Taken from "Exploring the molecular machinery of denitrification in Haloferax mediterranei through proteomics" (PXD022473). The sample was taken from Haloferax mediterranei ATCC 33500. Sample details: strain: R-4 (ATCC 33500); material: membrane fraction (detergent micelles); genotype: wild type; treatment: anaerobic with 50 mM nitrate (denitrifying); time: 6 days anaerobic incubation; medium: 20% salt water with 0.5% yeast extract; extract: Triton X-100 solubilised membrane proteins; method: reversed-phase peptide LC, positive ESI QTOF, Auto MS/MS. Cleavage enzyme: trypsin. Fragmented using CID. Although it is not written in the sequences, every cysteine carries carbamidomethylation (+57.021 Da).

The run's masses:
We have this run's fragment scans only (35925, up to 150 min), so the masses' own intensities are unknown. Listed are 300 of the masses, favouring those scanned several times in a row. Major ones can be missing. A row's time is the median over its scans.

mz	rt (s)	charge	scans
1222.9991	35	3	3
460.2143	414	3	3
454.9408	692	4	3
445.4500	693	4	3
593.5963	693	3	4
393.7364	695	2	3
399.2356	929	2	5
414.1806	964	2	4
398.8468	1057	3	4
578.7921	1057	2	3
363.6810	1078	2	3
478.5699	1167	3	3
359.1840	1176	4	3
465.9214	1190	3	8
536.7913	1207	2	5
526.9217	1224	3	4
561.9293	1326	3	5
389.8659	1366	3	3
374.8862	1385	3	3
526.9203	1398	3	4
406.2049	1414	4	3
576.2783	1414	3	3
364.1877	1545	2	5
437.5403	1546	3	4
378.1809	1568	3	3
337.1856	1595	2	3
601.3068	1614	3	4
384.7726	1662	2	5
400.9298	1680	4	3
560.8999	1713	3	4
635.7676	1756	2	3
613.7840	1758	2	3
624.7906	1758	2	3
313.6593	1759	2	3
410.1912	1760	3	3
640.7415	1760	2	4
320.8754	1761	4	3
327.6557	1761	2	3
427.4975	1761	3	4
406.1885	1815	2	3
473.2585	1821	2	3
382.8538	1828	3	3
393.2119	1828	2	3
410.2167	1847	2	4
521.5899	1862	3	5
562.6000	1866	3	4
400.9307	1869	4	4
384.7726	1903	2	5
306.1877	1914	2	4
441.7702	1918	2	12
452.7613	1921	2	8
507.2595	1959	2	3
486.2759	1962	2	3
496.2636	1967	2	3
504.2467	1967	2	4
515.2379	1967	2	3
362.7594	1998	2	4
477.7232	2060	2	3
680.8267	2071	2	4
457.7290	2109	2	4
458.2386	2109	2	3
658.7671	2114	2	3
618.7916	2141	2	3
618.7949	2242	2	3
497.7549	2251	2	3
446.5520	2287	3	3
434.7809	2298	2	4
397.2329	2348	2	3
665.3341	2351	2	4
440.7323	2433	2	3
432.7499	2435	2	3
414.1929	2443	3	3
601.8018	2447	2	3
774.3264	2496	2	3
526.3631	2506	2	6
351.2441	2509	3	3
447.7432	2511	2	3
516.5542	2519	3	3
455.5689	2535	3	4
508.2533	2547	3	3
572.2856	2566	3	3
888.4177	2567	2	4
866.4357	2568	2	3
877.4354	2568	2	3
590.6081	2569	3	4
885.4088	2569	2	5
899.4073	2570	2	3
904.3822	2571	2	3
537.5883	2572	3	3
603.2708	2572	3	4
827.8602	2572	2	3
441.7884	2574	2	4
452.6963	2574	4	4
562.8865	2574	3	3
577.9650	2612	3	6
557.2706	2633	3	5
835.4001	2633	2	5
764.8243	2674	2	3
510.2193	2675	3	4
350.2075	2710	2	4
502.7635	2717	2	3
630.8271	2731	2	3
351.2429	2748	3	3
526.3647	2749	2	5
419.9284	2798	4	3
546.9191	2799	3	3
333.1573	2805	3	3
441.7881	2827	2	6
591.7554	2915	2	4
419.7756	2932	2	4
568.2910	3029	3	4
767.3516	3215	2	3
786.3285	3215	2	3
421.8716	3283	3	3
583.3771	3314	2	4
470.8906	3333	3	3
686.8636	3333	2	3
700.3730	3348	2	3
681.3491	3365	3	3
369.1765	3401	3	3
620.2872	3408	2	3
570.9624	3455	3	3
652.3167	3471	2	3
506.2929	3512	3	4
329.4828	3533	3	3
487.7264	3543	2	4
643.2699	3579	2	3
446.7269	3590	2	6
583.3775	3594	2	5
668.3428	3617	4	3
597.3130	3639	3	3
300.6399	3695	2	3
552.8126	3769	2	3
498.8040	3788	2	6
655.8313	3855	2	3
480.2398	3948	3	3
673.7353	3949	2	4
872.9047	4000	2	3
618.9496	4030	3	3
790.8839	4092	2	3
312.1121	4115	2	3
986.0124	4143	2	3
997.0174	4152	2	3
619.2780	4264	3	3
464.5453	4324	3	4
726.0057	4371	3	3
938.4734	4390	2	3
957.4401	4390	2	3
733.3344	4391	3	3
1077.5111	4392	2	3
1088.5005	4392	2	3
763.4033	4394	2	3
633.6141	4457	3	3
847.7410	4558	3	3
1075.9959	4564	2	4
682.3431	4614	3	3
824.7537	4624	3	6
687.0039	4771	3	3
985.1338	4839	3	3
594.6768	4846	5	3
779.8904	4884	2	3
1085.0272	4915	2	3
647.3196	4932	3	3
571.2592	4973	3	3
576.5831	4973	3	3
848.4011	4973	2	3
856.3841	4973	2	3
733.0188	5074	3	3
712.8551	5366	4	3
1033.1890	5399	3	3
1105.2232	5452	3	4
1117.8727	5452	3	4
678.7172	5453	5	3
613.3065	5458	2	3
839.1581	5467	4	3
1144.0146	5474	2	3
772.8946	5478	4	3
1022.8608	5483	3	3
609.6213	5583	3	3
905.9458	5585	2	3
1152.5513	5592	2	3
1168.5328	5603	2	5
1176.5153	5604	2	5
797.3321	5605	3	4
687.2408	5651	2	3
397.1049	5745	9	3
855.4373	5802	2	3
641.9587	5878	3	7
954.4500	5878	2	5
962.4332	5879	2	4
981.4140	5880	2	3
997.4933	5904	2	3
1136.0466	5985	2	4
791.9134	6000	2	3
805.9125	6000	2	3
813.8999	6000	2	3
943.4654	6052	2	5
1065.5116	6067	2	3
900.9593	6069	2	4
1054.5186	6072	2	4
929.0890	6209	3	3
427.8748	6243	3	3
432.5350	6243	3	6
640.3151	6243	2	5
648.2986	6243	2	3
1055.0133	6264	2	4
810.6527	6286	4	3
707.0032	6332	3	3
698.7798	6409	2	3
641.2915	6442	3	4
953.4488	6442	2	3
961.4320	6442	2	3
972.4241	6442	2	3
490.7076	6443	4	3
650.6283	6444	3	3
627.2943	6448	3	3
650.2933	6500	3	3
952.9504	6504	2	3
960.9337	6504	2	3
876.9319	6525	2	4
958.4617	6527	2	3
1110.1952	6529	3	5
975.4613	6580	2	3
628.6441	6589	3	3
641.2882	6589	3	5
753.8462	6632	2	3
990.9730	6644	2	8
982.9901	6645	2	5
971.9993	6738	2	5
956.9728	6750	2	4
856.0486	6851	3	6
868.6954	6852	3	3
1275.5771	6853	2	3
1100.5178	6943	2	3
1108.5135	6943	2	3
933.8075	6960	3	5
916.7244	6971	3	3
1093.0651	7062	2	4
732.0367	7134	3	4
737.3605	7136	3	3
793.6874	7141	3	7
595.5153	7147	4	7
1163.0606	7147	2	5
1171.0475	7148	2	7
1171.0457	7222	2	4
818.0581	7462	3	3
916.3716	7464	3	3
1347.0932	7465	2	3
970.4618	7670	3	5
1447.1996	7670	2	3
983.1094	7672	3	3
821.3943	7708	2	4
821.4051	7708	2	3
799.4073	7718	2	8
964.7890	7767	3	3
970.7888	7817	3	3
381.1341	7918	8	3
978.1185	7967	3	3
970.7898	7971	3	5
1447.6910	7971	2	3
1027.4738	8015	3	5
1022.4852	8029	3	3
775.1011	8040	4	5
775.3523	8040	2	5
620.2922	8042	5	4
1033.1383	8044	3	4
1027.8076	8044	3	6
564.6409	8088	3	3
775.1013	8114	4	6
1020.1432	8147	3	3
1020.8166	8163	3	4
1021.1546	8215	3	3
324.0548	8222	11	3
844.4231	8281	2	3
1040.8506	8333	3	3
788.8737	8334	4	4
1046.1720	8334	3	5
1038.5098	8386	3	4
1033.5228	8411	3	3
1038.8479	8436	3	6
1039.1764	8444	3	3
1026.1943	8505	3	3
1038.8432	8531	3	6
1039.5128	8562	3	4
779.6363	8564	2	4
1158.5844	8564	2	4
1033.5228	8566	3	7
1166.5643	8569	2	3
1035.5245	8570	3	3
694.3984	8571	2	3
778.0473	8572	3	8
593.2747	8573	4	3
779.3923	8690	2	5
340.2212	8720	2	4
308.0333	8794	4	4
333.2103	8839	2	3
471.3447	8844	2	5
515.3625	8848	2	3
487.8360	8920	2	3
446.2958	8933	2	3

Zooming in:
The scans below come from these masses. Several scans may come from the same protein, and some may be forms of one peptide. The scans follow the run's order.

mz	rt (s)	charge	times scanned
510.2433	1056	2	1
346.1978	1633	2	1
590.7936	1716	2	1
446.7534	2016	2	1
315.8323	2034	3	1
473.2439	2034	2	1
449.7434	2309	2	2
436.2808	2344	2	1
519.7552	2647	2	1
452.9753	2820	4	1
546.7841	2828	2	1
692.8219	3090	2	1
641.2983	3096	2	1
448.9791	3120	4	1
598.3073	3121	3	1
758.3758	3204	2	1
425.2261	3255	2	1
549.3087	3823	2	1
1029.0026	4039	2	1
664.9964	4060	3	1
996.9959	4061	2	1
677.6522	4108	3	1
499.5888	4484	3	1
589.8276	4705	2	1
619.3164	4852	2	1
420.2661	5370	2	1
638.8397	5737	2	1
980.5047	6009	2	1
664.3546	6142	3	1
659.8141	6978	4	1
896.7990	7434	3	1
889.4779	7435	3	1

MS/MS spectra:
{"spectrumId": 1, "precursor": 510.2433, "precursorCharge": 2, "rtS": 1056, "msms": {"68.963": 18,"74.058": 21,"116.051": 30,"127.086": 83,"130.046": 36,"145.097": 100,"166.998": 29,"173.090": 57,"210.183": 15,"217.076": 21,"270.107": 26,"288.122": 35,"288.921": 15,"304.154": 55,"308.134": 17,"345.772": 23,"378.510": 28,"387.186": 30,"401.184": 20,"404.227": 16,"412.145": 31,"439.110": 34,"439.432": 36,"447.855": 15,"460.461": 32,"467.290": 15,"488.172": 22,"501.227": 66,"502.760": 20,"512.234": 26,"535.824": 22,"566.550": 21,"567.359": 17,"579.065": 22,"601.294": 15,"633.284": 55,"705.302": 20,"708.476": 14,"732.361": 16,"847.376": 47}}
Ion assignments: [(633.284, "y5"), (732.361, "y6"), (847.376, "y7"), (173.090, "b2"), (288.122, "b3"), (387.186, "b4"), (601.294, "b6"), (401.184, "y3-H2O"), (270.107, "b3-H2O"), (145.097, "a2"), (501.227, "p-H2O²⁺")]
First choice: ATDVDVDER (prob. 85%)
Protein: NAD(P)/FAD-dependent oxidoreductase (ndh, I3R533)

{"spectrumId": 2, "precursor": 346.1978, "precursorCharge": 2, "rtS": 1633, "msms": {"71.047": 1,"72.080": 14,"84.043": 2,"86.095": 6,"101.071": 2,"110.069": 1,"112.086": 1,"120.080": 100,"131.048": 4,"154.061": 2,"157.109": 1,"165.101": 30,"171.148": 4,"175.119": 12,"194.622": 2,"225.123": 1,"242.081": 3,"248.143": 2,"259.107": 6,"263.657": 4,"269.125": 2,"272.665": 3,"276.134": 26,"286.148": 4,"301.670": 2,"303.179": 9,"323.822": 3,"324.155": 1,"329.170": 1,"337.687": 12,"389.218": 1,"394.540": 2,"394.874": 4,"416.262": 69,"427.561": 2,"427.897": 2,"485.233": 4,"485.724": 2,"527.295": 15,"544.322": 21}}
Ion assignments: [(175.119, "y1"), (303.179, "y3"), (416.262, "y4"), (276.134, "b3"), (389.218, "b4"), (157.109, "y1-H2O"), (286.148, "y3-NH3"), (101.071, "a2"), (337.687, "p-NH3²⁺"), (86.095, "imm(L/I)"), (112.086, "imm(R-NH3)"), (120.080, "imm(F)")]
First choice: AGFIAGR (prob. 65%)
Protein: Succinate--CoA ligase [ADP-forming] subunit alpha (sucD, I3R7E4), if the peptide is right

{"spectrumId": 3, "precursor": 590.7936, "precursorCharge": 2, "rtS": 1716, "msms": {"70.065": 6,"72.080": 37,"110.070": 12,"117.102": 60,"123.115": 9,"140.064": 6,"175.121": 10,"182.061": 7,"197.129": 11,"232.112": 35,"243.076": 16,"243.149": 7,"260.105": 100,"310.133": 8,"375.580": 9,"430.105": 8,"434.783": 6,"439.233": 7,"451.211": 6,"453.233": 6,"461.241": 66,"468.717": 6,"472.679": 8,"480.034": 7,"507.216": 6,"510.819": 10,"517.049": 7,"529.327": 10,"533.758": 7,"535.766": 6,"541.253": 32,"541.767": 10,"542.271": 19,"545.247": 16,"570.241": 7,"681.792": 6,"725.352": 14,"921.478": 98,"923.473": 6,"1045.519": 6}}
Ion assignments: [(175.121, "y1"), (439.233, "y3"), (725.352, "y6"), (921.478, "y8"), (461.241, "y8²⁺"), (541.253, "y9²⁺"), (260.105, "b2"), (232.112, "a2"), (197.129, "int PV"), (70.065, "imm(P)"), (72.080, "imm(V)")]
First choice: VCPVNATYTR (prob. 99%)
Protein: 4Fe-4S dicluster domain-containing protein (hmoA, I3R6N9)

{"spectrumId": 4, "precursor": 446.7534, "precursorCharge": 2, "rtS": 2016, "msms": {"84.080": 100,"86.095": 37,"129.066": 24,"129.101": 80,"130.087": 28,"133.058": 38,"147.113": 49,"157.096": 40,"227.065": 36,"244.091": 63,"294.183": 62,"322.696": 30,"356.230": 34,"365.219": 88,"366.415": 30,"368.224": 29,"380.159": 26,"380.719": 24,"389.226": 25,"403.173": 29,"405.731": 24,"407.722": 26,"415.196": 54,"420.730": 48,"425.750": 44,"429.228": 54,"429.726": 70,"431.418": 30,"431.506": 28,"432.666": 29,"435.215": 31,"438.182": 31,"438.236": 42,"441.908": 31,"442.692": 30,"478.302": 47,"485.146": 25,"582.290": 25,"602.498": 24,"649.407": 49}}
Ion assignments: [(147.113, "y1"), (294.183, "y2"), (365.219, "y3"), (478.302, "y4"), (649.407, "y5"), (244.091, "b2"), (415.196, "b3"), (129.101, "y1-H2O"), (130.087, "y1-NH3"), (380.719, "y6-NH3²⁺"), (227.065, "b2-NH3"), (582.290, "b5-NH3"), (438.236, "p-NH3²⁺"), (356.230, "int K(carb)IA"), (84.080, "imm(K-NH3)"), (86.095, "imm(L/I)")]
First choice: DQK(carb)IAFK (prob. 90%)
Protein: PGF-CTERM sorting domain-containing protein (HFX_2459, I3R7D4)

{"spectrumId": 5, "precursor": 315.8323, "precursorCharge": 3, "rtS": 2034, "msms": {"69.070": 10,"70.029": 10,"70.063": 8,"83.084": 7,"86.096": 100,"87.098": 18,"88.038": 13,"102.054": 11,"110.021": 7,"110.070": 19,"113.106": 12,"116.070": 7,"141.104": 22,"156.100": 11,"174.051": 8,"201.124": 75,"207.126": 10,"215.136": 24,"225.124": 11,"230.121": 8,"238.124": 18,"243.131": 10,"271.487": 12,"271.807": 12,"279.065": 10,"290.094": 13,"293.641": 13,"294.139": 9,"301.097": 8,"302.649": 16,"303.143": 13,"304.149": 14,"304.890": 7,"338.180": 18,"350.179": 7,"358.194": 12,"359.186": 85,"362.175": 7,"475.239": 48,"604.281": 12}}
Ion assignments: [(338.180, "y2"), (475.239, "y3"), (238.124, "y3²⁺"), (604.281, "y4"), (359.186, "y5²⁺"), (293.641, "y4-H2O²⁺"), (350.179, "y5-H2O²⁺"), (88.038, "a1"), (201.124, "a2"), (225.124, "int LE-H2O"), (243.131, "int LE"), (86.096, "imm(L/I)"), (102.054, "imm(E)"), (110.070, "imm(H)"), (87.098, "imm(L/I) iso1")]
First choice: DILEHYR (prob. 95%)
Protein: 30S ribosomal protein S6--L-glutamate ligase (HFX_2828, I3R8E0)

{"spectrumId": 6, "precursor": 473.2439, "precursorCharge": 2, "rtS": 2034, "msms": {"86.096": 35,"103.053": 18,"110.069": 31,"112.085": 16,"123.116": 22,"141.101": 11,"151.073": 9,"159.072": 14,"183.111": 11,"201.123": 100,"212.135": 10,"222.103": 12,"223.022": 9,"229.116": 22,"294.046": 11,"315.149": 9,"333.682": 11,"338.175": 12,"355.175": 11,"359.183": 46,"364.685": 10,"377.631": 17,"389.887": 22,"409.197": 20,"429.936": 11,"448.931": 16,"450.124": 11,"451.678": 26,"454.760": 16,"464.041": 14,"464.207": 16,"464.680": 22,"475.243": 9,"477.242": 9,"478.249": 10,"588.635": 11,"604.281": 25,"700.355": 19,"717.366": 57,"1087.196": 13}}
The same neutral mass as scan 5, in a different charge state and at about the same time. Shared peaks include that scan's y3, y4 and y5²⁺.
Ion assignments: [(475.243, "y3"), (604.281, "y4"), (717.366, "y5"), (359.183, "y5²⁺"), (229.116, "b2"), (700.355, "y5-NH3"), (201.123, "a2"), (86.096, "imm(L/I)"), (110.069, "imm(H)"), (112.085, "imm(R-NH3)")]
First choice: DILEHYR (prob. 75%)
Protein: 30S ribosomal protein S6--L-glutamate ligase (HFX_2828, I3R8E0), if the peptide is right

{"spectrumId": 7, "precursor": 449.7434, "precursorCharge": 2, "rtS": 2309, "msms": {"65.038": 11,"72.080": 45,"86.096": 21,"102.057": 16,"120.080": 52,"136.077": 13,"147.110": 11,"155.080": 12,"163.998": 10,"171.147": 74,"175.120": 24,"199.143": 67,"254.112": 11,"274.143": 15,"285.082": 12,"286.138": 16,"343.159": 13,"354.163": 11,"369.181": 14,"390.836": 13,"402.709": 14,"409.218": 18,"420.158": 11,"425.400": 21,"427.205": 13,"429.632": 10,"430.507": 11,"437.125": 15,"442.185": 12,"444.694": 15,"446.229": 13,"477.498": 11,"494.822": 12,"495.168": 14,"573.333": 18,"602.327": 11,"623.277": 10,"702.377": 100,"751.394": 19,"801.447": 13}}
Ion assignments: [(751.394, "y7"), (72.080, "imm(V)"), (120.080, "imm(F)"), (136.077, "imm(Y)")]
First choice: FGEVGVYK (prob. 25%)
Protein: 30S ribosomal protein S6--L-glutamate ligase (HFX_2828, I3R8E0), if the peptide is right

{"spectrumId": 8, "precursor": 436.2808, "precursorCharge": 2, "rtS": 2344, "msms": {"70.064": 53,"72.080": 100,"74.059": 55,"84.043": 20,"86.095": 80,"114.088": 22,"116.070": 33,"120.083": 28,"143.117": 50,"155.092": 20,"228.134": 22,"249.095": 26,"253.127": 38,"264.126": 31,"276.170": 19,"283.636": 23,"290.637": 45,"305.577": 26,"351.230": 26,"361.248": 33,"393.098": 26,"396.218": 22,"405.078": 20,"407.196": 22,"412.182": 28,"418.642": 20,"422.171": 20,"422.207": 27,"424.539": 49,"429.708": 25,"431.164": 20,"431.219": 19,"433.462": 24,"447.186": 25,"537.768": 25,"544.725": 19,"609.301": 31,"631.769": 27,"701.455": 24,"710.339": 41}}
Ion assignments: [(361.248, "y3"), (701.455, "y6"), (351.230, "y6²⁺"), (143.117, "a2"), (72.080, "imm(V)"), (74.059, "imm(T)"), (84.043, "imm(Q-NH3)"), (86.095, "imm(L/I)")]
First choice: VAQIVLTK (prob. 55%)
Protein: Deoxyuridine 5'-triphosphate nucleotidohydrolase (dcd_2, I3R682), if the peptide is right

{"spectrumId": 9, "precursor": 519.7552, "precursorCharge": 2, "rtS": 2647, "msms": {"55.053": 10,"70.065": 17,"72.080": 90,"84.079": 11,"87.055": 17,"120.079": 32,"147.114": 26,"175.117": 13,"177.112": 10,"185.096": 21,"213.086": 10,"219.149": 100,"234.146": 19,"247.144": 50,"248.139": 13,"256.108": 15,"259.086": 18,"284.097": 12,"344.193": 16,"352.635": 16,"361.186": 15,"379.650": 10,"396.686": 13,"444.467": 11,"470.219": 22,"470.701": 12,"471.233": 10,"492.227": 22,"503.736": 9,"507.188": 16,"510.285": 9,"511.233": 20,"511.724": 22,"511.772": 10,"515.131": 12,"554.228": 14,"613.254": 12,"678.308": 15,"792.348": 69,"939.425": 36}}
Ion assignments: [(147.114, "y1"), (234.146, "y2"), (492.227, "y4"), (678.308, "y5"), (792.348, "y6"), (396.686, "y6²⁺"), (939.425, "y7"), (470.219, "y7²⁺"), (247.144, "b2"), (361.186, "b3"), (219.149, "a2"), (511.233, "p-NH3²⁺"), (72.080, "imm(V)"), (87.055, "imm(N)"), (120.079, "imm(F)")]
First choice: VFNWEESK (prob. 90%)
Protein: 4Fe-4S dicluster domain-containing protein (hmoA, I3R6N9)

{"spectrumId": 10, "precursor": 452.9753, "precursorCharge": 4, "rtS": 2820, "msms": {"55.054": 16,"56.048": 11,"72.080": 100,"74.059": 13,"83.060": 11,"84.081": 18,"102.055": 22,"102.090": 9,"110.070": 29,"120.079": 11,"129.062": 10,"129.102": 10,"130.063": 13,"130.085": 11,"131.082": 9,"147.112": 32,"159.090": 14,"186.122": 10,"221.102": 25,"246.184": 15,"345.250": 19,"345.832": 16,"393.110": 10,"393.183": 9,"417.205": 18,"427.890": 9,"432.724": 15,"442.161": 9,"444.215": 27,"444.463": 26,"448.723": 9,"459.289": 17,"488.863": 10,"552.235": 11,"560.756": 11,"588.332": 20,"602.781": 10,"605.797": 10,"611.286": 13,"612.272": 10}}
Ion assignments: [(147.112, "y1"), (74.059, "y1²⁺"), (246.184, "y2"), (345.250, "y3"), (459.289, "y4"), (588.332, "y5"), (612.272, "b5"), (560.756, "b9²⁺"), (611.286, "b10²⁺"), (129.102, "y1-H2O"), (130.085, "y1-NH3"), (221.102, "b2-CH4SO"), (552.235, "b9-NH3²⁺"), (448.723, "p-NH3⁴⁺"), (72.080, "imm(V)"), (84.081, "imm(K-NH3)"), (102.055, "imm(E)"), (110.070, "imm(H)"), (159.090, "imm(W)")]
First choice: M(ox)HDIVHWQGTENVVK (prob. 98%)
Protein: Complex I NDUFA9 subunit family protein (HFX_2262, I3R6U0)

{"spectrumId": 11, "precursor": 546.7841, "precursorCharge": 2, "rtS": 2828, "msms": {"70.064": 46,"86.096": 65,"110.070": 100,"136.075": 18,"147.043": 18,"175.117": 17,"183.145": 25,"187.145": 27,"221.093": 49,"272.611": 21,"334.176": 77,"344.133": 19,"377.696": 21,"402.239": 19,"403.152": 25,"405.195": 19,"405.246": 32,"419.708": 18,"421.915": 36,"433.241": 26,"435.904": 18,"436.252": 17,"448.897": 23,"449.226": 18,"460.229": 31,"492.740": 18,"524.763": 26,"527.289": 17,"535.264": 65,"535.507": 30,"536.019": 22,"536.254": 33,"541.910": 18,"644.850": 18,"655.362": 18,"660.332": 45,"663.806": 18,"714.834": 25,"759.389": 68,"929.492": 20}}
Ion assignments: [(175.117, "y1"), (660.332, "y5"), (759.389, "y6"), (929.492, "y8"), (221.093, "b2"), (334.176, "b3"), (433.241, "b4"), (405.246, "a4"), (86.096, "imm(L/I)"), (136.075, "imm(Y)")]
First choice: YGLVIDQER (prob. 90%)
Protein: 4Fe-4S dicluster domain-containing protein (hmoA, I3R6N9)

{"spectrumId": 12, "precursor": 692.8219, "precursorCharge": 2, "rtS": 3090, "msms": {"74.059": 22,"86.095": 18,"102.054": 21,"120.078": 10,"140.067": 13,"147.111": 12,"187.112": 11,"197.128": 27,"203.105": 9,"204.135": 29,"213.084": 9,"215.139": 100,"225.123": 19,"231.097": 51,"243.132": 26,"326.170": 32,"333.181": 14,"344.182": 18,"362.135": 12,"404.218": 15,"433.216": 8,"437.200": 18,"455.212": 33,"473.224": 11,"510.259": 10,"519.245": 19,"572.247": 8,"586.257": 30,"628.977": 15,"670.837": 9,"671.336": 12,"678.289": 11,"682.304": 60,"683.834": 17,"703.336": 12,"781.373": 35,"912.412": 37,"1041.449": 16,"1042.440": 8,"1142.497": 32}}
Ion assignments: [(147.111, "y1"), (204.135, "y2"), (333.181, "y3"), (404.218, "y4"), (519.245, "y5"), (682.304, "y6"), (781.373, "y7"), (912.412, "y8"), (1041.449, "y9"), (1142.497, "y10"), (243.132, "b2"), (344.182, "b3"), (473.224, "b4"), (703.336, "b6"), (225.123, "b2-H2O"), (326.170, "b3-H2O"), (455.212, "b4-H2O"), (586.257, "b5-H2O"), (102.054, "a1"), (215.139, "a2"), (203.105, "int TE-CO"), (231.097, "int TE"), (362.135, "int TEM"), (74.059, "imm(T)"), (86.095, "imm(L/I)")]
First choice: EITEMVYDAEGK (prob. 99%)
Protein: Complex I NDUFA9 subunit family protein (HFX_2262, I3R6U0)

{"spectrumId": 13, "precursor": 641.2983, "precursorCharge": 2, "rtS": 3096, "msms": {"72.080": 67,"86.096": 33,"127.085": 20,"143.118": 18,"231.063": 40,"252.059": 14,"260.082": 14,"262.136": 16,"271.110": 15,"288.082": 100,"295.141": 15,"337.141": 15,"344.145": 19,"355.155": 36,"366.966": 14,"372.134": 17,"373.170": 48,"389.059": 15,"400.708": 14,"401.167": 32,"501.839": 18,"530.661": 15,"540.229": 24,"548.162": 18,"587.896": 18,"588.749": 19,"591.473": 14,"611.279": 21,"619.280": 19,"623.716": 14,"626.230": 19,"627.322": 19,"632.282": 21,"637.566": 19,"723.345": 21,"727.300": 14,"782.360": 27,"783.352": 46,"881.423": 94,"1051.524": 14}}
Ion assignments: [(262.136, "y2"), (540.229, "y4"), (782.360, "y6"), (881.423, "y7"), (1051.524, "y9"), (231.063, "b2"), (288.082, "b3"), (401.167, "b4"), (611.279, "b6-H2O"), (373.170, "a4"), (632.282, "p-H2O²⁺"), (72.080, "imm(V)"), (86.096, "imm(L/I)")]
First choice: DDGIVEIDYDK (prob. 99%)
Protein: 4Fe-4S dicluster domain-containing protein (hmoA, I3R6N9)

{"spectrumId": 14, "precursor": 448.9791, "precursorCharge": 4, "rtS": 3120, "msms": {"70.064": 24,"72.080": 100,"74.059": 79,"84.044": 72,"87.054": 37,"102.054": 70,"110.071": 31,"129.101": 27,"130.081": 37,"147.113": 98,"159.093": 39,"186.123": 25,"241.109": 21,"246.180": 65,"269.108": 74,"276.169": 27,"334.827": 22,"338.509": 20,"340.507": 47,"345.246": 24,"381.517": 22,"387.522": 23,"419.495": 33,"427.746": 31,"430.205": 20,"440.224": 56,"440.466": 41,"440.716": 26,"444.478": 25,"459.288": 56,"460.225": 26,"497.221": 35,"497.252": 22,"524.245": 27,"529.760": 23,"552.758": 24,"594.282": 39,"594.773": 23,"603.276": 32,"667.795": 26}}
Relative to scan 10, the neutral mass is about 15.98 Da lighter. Shared peaks include scan 10's y1, y1²⁺, y2, y3 and y4. Shifted by that mass, divided by the ion's charge: scan 10's b9²⁺ to 552.758.
Ion assignments: [(147.113, "y1"), (74.059, "y1²⁺"), (246.180, "y2"), (345.246, "y3"), (459.288, "y4"), (269.108, "b2"), (497.221, "b4"), (460.225, "b7²⁺"), (524.245, "b8²⁺"), (552.758, "b9²⁺"), (603.276, "b10²⁺"), (667.795, "b11²⁺"), (129.101, "y1-H2O"), (594.282, "b10-H2O²⁺"), (594.773, "b10-NH3²⁺"), (241.109, "a2"), (444.478, "p-H2O⁴⁺"), (72.080, "imm(V)"), (84.044, "imm(E-H2O)"), (87.054, "imm(N)"), (102.054, "imm(E)"), (110.071, "imm(H)"), (159.093, "imm(W)")]
First choice: MHDIVHWQGTENVVK (prob. 99%)
Protein: Complex I NDUFA9 subunit family protein (HFX_2262, I3R6U0)

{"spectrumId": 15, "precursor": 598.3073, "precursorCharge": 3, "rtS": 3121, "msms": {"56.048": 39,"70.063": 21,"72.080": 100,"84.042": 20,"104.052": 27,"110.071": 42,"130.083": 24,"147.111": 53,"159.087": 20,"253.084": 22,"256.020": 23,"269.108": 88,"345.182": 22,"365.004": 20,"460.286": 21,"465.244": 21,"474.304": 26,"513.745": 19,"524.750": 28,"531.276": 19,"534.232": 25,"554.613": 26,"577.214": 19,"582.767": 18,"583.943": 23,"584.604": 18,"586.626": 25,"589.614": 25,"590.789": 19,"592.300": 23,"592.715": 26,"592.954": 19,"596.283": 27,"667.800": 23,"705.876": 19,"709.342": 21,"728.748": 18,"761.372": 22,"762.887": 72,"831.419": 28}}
The same neutral mass as scan 14, at another charge and at about the same time. Shared peaks include scan 14's b2, b11²⁺ and y1.
Ion assignments: [(147.111, "y1"), (762.887, "y13²⁺"), (831.419, "y14²⁺"), (554.613, "y14³⁺"), (269.108, "b2"), (596.283, "b5"), (667.800, "b11²⁺"), (130.083, "y1-NH3"), (590.789, "y10-NH3²⁺"), (592.300, "p-H2O³⁺"), (465.244, "int HDIV"), (72.080, "imm(V)"), (104.052, "imm(M)"), (110.071, "imm(H)")]
First choice: MHDIVHWQGTENVVK (prob. 90%)
Protein: Complex I NDUFA9 subunit family protein (HFX_2262, I3R6U0)

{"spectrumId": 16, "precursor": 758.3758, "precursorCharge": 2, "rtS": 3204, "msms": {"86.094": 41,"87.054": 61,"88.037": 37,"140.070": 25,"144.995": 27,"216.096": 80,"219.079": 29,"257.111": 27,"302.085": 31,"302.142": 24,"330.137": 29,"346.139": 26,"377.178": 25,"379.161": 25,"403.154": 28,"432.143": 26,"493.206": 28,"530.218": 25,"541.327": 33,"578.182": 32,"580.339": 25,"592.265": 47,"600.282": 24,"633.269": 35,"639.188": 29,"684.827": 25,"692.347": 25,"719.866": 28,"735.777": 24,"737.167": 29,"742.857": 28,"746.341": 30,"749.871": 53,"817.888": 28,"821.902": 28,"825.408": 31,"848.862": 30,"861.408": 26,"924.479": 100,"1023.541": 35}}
Ion assignments: [(825.408, "y7"), (924.479, "y8"), (1023.541, "y9"), (216.096, "b2"), (330.137, "b3"), (493.206, "b4"), (592.265, "b5"), (692.347, "y12-H2O²⁺"), (861.408, "b8-H2O"), (87.054, "a1"), (302.142, "a3"), (749.871, "p-NH3²⁺"), (377.178, "int NYV"), (379.161, "int TNY"), (86.094, "imm(L/I)")]
First choice: NTNYVVTSDALYR (prob. 90%)
Protein: Membrane protein (HFX_1273, I3R426)

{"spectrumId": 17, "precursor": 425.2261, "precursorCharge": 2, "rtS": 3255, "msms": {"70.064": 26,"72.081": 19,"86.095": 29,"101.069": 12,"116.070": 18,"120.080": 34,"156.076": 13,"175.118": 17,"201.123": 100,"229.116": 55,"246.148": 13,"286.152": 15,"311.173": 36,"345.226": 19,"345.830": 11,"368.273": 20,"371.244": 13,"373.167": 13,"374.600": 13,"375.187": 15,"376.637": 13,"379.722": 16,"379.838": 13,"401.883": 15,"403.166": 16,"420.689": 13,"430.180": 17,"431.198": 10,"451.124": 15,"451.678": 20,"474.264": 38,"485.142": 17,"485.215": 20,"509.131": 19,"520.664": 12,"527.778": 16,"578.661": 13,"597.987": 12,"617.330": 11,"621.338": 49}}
Ion assignments: [(175.118, "y1"), (345.226, "y3"), (474.264, "y4"), (621.338, "y5"), (311.173, "y5²⁺"), (229.116, "b2"), (201.123, "a2"), (72.081, "imm(V)"), (86.095, "imm(L/I)"), (120.080, "imm(F)")]
First choice: DLFEVAR (prob. 90%)
Protein: Proteasome-activating nucleotidase (psmR, I3R2T0)

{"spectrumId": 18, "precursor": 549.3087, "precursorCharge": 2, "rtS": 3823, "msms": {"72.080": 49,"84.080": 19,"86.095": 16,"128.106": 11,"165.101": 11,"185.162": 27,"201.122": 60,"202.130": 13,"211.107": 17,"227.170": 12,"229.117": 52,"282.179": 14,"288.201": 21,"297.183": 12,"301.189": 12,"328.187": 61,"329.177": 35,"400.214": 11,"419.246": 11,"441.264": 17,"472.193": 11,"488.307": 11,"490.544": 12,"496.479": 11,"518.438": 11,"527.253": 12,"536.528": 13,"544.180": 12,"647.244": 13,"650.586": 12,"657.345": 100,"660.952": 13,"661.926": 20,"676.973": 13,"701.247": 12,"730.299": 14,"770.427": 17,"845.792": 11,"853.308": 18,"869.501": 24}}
Ion assignments: [(657.345, "y5"), (329.177, "y5²⁺"), (770.427, "y6"), (869.501, "y7"), (229.117, "b2"), (328.187, "b3"), (441.264, "b4"), (211.107, "b2-H2O"), (201.122, "a2"), (72.080, "imm(V)"), (86.095, "imm(L/I)")]
First choice: EVVLPQAWR (prob. 90%)
Protein: ABC-type glutamine/glutamate/polar amino acids transport system, permease protein (glnP, I3R7B5)

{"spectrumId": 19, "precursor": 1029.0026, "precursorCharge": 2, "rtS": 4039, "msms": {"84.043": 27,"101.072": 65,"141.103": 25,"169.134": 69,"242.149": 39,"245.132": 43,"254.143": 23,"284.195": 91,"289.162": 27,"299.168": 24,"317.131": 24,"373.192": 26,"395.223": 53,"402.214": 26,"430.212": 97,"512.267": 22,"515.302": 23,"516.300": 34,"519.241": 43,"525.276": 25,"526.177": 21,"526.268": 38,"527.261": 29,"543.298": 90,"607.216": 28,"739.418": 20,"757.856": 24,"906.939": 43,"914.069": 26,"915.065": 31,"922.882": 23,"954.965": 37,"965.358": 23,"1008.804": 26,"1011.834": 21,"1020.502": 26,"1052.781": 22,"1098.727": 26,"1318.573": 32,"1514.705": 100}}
Ion assignments: [(289.162, "y2"), (1318.573, "y11"), (1514.705, "y13"), (757.856, "y13²⁺"), (906.939, "y16²⁺"), (245.132, "b2"), (373.192, "b3"), (430.212, "b4"), (543.298, "b5"), (739.418, "b7"), (526.268, "b5-NH3"), (402.214, "a4"), (515.302, "a5"), (317.131, "int MQG"), (101.072, "imm(Q)")]
First choice: LMQGLPVQADLNEETENR (prob. 90%)
Protein: Uncharacterized protein (C439_16305, M0ISA9)

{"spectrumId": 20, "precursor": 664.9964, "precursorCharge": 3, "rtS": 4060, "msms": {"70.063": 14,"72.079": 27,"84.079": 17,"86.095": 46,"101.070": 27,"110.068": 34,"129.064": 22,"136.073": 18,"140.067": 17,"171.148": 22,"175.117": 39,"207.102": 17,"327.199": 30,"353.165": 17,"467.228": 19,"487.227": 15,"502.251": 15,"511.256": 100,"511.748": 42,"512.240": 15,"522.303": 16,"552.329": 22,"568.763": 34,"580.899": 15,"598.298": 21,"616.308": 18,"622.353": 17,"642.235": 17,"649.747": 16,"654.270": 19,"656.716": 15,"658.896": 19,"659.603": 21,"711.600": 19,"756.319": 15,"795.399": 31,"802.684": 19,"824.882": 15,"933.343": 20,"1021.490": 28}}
Ion assignments: [(175.117, "y1"), (522.303, "y4"), (795.399, "y7"), (1021.490, "y9"), (511.256, "y9²⁺"), (568.763, "y10²⁺"), (327.199, "b3"), (616.308, "b6"), (502.251, "y9-H2O²⁺"), (824.882, "y16-H2O²⁺"), (598.298, "b6-H2O"), (171.148, "a2"), (129.064, "int GA"), (70.063, "imm(P)"), (72.079, "imm(V)"), (86.095, "imm(L/I)"), (101.070, "imm(Q)"), (136.073, "imm(Y)")]
First choice: VVQMSALGADPEGDTAYIR (prob. 90%)
Protein: Complex I NDUFA9 subunit family protein (HFX_2262, I3R6U0)

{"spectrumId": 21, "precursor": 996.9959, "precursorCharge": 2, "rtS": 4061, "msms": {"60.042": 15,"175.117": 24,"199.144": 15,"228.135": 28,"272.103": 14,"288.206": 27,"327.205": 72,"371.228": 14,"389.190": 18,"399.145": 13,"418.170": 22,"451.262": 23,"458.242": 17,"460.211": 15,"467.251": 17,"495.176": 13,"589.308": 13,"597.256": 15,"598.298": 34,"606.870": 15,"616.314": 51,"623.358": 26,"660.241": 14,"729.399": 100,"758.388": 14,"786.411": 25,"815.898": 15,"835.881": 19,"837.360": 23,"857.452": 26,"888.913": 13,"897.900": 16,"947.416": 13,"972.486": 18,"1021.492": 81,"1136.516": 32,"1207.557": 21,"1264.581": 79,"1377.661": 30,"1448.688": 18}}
Same neutral mass as scan 20, in a different charge state and at about the same time. The peaks in common include scan 20's b3, b6, y1 and y9.
Ion assignments: [(175.117, "y1"), (288.206, "y2"), (451.262, "y3"), (623.358, "y5"), (1021.492, "y9"), (1136.516, "y10"), (1207.557, "y11"), (1264.581, "y12"), (1377.661, "y13"), (1448.688, "y14"), (199.144, "b2"), (327.205, "b3"), (458.242, "b4"), (616.314, "b6"), (729.399, "b7"), (786.411, "b8"), (857.452, "b9"), (972.486, "b10"), (888.913, "y17-H2O²⁺"), (598.298, "b6-H2O"), (228.135, "int VQ")]
First choice: VVQMSALGADPEGDTAYIR (prob. 99%)
Protein: Complex I NDUFA9 subunit family protein (HFX_2262, I3R6U0)

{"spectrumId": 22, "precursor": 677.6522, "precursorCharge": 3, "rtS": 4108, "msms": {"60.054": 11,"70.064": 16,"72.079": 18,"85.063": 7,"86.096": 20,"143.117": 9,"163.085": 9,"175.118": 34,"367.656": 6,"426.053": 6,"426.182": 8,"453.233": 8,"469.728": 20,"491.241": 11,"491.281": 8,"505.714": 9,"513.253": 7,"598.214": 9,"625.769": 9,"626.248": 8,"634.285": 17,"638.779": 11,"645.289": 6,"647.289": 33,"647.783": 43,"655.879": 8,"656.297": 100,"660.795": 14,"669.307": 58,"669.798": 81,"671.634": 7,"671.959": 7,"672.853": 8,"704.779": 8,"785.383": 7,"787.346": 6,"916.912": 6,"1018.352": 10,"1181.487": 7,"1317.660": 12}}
Ion assignments: nothing assigned
First choice: unknown

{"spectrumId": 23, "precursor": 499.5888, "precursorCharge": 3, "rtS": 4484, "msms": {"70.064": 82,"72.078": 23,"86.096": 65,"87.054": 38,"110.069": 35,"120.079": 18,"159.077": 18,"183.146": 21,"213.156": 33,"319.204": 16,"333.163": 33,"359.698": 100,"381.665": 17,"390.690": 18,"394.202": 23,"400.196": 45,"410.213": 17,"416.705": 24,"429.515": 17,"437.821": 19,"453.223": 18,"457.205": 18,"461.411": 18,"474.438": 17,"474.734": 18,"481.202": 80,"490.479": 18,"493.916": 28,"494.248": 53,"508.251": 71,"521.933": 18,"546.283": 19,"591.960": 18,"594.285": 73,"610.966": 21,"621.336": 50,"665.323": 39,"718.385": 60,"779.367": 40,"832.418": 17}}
Ion assignments: [(508.251, "y4"), (621.336, "y5"), (718.385, "y6"), (359.698, "y6²⁺"), (832.418, "y7"), (481.202, "b4"), (594.285, "b5"), (665.323, "b6"), (333.163, "b6²⁺"), (779.367, "b7"), (493.916, "p-NH3³⁺"), (70.064, "imm(P)"), (86.096, "imm(L/I)"), (87.054, "imm(N)"), (110.069, "imm(H)"), (120.079, "imm(F)")]
First choice: HDIDIANPLGEFR (prob. 99%)
Protein: Uncharacterized protein (HFX_2352, I3R729)

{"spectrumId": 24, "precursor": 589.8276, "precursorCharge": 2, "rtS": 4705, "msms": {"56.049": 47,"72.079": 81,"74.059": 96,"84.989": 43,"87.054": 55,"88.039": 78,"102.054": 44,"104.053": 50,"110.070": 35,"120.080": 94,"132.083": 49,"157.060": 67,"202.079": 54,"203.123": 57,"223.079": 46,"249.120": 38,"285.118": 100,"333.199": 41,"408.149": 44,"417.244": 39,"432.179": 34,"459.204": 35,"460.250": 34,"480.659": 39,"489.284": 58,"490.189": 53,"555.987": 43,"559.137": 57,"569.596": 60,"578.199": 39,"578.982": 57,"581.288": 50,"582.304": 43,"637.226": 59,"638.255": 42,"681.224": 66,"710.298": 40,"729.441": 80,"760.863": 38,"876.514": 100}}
Ion assignments: [(729.441, "y6"), (876.514, "y7"), (489.284, "y8²⁺"), (202.079, "b2"), (285.118, "b3-H2O"), (490.189, "b5-NH3"), (72.079, "imm(V)"), (74.059, "imm(T)"), (120.080, "imm(F)")]
First choice: NSTFGVLWVR (prob. 90%)
Protein: Chromosome partitioning protein (soj, I3RAV6)

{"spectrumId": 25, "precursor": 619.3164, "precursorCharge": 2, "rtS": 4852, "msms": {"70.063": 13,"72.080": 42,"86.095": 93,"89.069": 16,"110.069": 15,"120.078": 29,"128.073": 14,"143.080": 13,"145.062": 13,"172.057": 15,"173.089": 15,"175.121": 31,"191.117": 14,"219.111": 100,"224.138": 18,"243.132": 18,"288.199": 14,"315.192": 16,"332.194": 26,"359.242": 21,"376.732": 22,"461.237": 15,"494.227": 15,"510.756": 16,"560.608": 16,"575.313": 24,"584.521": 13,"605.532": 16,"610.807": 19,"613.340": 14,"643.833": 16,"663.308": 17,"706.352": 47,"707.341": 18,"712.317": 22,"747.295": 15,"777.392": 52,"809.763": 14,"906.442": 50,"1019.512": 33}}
Ion assignments: [(175.121, "y1"), (288.199, "y2"), (359.242, "y3"), (575.313, "y5"), (706.352, "y6"), (777.392, "y7"), (906.442, "y8"), (1019.512, "y9"), (219.111, "b2"), (332.194, "b3"), (461.237, "b4"), (663.308, "b6"), (191.117, "a2"), (610.807, "p-NH3²⁺"), (243.132, "int LE"), (86.095, "imm(L/I)"), (120.078, "imm(F)")]
First choice: FALEAMTDALR (prob. 99%)
Protein: SDR family oxidoreductase (yusZ4, I3R2E7)

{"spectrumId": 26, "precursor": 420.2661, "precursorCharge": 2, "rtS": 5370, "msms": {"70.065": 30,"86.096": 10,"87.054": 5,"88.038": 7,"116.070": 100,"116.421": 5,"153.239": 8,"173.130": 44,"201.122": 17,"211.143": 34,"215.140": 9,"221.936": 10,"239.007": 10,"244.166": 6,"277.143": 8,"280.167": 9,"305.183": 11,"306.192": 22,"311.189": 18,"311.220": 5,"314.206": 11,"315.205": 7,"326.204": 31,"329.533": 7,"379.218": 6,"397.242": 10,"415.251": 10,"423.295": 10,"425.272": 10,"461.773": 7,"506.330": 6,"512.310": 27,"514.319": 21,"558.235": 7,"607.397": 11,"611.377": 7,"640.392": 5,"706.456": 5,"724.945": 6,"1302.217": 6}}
Ion assignments: [(116.070, "y1"), (326.204, "y3"), (425.272, "y4"), (201.122, "b2"), (415.251, "b4"), (514.319, "b5"), (211.143, "y2-H2O"), (397.242, "b4-H2O"), (314.206, "int TIV"), (423.295, "int IVPL"), (70.065, "imm(P)"), (86.096, "imm(L/I)")]
First choice: SITIVPLP (prob. 98%)
Protein: Complex I NDUFA9 subunit family protein (HFX_2262, I3R6U0)

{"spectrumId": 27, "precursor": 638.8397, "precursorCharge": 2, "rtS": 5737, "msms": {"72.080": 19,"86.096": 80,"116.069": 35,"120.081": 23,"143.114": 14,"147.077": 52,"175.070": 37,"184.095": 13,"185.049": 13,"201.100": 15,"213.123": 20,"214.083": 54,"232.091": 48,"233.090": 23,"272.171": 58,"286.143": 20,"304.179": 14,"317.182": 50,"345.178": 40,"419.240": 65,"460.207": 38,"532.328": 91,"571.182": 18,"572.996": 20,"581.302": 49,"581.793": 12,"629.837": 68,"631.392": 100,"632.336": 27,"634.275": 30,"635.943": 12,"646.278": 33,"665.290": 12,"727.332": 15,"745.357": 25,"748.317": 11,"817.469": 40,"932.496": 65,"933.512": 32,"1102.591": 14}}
Ion assignments: [(116.069, "y1"), (272.171, "y2"), (419.240, "y3"), (532.328, "y4"), (631.392, "y5"), (817.469, "y6"), (932.496, "y7"), (1102.591, "y9"), (175.070, "b2"), (232.091, "b3"), (345.178, "b4"), (460.207, "b5"), (646.278, "b6"), (745.357, "b7"), (581.302, "b10²⁺"), (214.083, "b3-H2O"), (727.332, "b7-H2O"), (147.077, "a2"), (317.182, "a4"), (629.837, "p-H2O²⁺"), (72.080, "imm(V)"), (86.096, "imm(L/I)"), (120.081, "imm(F)")]
First choice: SSGLDWVIFRP (prob. 99%)
Protein: Complex I NDUFA9 subunit family protein (HFX_2262, I3R6U0)

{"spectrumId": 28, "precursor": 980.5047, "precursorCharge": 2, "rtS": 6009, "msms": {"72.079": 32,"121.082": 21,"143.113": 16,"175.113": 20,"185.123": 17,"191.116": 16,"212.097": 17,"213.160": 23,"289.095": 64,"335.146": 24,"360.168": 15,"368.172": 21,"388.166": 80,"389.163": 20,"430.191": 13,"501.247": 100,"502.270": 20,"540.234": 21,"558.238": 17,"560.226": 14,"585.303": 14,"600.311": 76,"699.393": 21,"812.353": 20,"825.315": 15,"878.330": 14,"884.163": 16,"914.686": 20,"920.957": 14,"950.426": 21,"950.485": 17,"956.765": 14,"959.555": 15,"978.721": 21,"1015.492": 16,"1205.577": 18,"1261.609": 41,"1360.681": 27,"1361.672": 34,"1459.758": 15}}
Ion assignments: [(335.146, "y2"), (585.303, "y4"), (1261.609, "y12"), (1360.681, "y13"), (1459.758, "y14"), (289.095, "b2"), (388.166, "b3"), (501.247, "b4"), (600.311, "b5"), (699.393, "b6"), (360.168, "a3"), (213.160, "int VL"), (72.079, "imm(V)")]
First choice: (carb)-MNVLVVGGTGFIGSHLCR (prob. 40%)
Protein: Complex I NDUFA9 subunit family protein (HFX_2262, I3R6U0), if the peptide is right

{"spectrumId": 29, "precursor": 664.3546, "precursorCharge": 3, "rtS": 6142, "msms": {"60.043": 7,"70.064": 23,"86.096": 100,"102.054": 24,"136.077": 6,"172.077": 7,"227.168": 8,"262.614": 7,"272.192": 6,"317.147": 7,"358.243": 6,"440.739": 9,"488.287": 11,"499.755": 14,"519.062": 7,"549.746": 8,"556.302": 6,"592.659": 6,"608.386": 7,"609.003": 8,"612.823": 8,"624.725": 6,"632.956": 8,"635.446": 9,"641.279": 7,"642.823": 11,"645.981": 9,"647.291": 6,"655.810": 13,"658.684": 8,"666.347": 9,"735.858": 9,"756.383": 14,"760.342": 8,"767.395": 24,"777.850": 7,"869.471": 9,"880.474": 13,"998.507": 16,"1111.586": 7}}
Ion assignments: [(666.347, "y6"), (767.395, "y7"), (880.474, "y8"), (440.739, "y8²⁺"), (756.383, "b6"), (869.471, "b7"), (998.507, "b8"), (499.755, "b8²⁺"), (1111.586, "b9"), (556.302, "b9²⁺"), (488.287, "y9-H2O²⁺"), (658.684, "p-NH3³⁺"), (60.043, "imm(S)"), (86.096, "imm(L/I)"), (102.054, "imm(E)")]
First choice: RLEELDIEILTGDFISK (prob. 90%)
Protein: NAD(P)/FAD-dependent oxidoreductase (ndh, I3R533)

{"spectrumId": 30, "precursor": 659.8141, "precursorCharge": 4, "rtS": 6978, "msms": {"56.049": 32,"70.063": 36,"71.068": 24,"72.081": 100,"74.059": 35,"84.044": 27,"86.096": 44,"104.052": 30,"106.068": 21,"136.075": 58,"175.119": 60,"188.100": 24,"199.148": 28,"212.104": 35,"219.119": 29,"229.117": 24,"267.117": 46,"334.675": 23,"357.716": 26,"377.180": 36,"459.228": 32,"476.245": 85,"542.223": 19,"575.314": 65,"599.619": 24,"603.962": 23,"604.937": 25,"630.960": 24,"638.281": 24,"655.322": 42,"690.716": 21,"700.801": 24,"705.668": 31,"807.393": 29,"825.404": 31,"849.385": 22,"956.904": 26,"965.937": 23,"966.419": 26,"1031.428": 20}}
Ion assignments: nothing assigned
First choice: no confident match

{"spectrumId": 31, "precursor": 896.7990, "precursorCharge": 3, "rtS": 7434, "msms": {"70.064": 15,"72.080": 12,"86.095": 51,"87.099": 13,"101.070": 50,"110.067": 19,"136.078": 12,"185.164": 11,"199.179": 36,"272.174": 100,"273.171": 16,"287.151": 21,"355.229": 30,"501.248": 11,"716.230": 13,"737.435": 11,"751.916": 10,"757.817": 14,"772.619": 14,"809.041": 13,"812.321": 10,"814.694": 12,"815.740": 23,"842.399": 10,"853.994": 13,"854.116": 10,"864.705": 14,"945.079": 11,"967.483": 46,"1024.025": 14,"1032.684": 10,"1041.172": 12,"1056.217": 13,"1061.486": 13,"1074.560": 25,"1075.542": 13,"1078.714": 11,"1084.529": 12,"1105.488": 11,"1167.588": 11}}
Ion assignments: [(272.174, "y2"), (501.248, "y4"), (967.483, "y16²⁺"), (1024.025, "y17²⁺"), (1074.560, "y18²⁺"), (1167.588, "y19²⁺"), (355.229, "b3"), (737.435, "b6-H2O"), (199.179, "a2"), (70.064, "imm(P)"), (72.080, "imm(V)"), (86.095, "imm(L/I)"), (101.070, "imm(Q)")]
First choice: IIQWTIPWIIANQNDFVINDPR, carrying a sodium ion in place of a proton (+21.982 Da) at an undetermined site (prob. 40%)
Protein: Uncharacterized protein (C439_16305, M0ISA9), if the peptide is right

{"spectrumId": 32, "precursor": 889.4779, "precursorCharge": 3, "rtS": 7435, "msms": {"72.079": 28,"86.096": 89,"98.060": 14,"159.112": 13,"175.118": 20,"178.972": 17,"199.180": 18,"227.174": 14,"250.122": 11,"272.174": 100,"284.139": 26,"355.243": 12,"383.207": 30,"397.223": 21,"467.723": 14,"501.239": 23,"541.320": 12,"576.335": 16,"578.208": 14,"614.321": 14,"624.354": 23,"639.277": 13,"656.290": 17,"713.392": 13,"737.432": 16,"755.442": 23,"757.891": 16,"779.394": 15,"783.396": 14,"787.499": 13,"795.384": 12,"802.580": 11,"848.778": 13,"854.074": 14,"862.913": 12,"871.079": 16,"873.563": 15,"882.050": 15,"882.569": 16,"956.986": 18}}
Ion assignments: [(175.118, "y1"), (272.174, "y2"), (501.239, "y4"), (614.321, "y5"), (713.392, "y6"), (227.174, "b2"), (541.320, "b4"), (755.442, "b6"), (624.354, "b5-H2O"), (737.432, "b6-H2O"), (199.180, "a2"), (284.139, "int PW"), (397.223, "int IPW"), (72.079, "imm(V)"), (86.096, "imm(L/I)")]
First choice: IIQWTIPWIIANQNDFVINDPR (prob. 90%)
Protein: Uncharacterized protein (C439_16305, M0ISA9)

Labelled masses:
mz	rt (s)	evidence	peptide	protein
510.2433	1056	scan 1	ATDVDVDER	ndh
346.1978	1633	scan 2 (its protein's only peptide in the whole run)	AGFIAGR (uncertain)	sucD, if the peptide is right (rests on one peptide)
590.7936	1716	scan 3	VCPVNATYTR	hmoA
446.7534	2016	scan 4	DQK(carb)IAFK	PGF-CTERM sorting domain-containing protein (I3R7D4)
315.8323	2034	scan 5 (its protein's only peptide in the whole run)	DILEHYR	30S ribosomal protein S6--L-glutamate ligase (I3R8E0) (rests on one peptide)
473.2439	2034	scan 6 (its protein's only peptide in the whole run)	DILEHYR (uncertain)	30S ribosomal protein S6--L-glutamate ligase (I3R8E0), if the peptide is right (rests on one peptide)
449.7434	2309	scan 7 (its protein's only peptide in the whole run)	FGEVGVYK (only a guess)	30S ribosomal protein S6--L-glutamate ligase (I3R8E0), if the peptide is right (rests on one peptide)
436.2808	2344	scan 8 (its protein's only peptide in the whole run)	VAQIVLTK (uncertain)	Deoxyuridine 5'-triphosphate nucleotidohydrolase (I3R682), if the peptide is right (rests on one peptide)
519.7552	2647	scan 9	VFNWEESK	hmoA
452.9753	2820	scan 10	M(ox)HDIVHWQGTENVVK	Complex I NDUFA9 subunit family protein (I3R6U0)
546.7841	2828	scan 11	YGLVIDQER	hmoA
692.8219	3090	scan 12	EITEMVYDAEGK	Complex I NDUFA9 subunit family protein (I3R6U0)
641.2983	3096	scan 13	DDGIVEIDYDK	hmoA
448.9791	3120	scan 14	MHDIVHWQGTENVVK	Complex I NDUFA9 subunit family protein (I3R6U0)
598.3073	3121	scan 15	MHDIVHWQGTENVVK	Complex I NDUFA9 subunit family protein (I3R6U0)
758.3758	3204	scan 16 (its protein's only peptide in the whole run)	NTNYVVTSDALYR	Membrane protein (I3R426) (rests on one peptide)
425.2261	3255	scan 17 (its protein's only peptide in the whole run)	DLFEVAR	psmR (rests on one peptide)
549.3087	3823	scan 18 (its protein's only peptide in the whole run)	EVVLPQAWR	glnP (rests on one peptide)
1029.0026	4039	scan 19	LMQGLPVQADLNEETENR	Uncharacterized protein (M0ISA9)
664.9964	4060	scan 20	VVQMSALGADPEGDTAYIR	Complex I NDUFA9 subunit family protein (I3R6U0)
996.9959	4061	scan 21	VVQMSALGADPEGDTAYIR	Complex I NDUFA9 subunit family protein (I3R6U0)
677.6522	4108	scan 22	no label	-
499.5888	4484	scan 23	HDIDIANPLGEFR	Uncharacterized protein (I3R729)
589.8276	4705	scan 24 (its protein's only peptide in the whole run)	NSTFGVLWVR	soj (rests on one peptide)
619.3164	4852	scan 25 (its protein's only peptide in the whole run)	FALEAMTDALR	yusZ4 (rests on one peptide)
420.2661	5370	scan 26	SITIVPLP	Complex I NDUFA9 subunit family protein (I3R6U0)
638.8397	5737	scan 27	SSGLDWVIFRP	Complex I NDUFA9 subunit family protein (I3R6U0)
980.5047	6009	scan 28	(carb)-MNVLVVGGTGFIGSHLCR (only a guess)	Complex I NDUFA9 subunit family protein (I3R6U0), if the peptide is right
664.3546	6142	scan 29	RLEELDIEILTGDFISK	ndh
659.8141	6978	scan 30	no label	-
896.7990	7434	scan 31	IIQWTIPWIIANQNDFVINDPR + a sodium ion in place of a proton (+21.982 Da) (site open) (only a guess)	Uncharacterized protein (M0ISA9), if the peptide is right
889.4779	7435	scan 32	IIQWTIPWIIANQNDFVINDPR	Uncharacterized protein (M0ISA9)

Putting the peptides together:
- Scans 1 and 29: 2 peptides of NAD(P)/FAD-dependent oxidoreductase (ndh, I3R533). These scans cover residues 78-86 and 205-221 of its 397 residues.
- Scans 3, 9, 11 and 13: 4 peptides of 4Fe-4S dicluster domain-containing protein (hmoA, I3R6N9). These scans cover residues 4-12, 82-102 and 119-126 of its 273 residues.
- Scans 10, 12, 14, 15, 20, 21, 26 and 27: 5 peptides of Complex I NDUFA9 subunit family protein (HFX_2262, I3R6U0). These scans cover residues 84-98, 108-126, 137-147 and 223-242 of its 301 residues. Scan 28 may belong here too.
- Scans 19 and 32: 2 peptides of Uncharacterized protein (C439_16305, M0ISA9). These scans cover residues 46-85 of its 133 residues. Scan 31 may belong here too.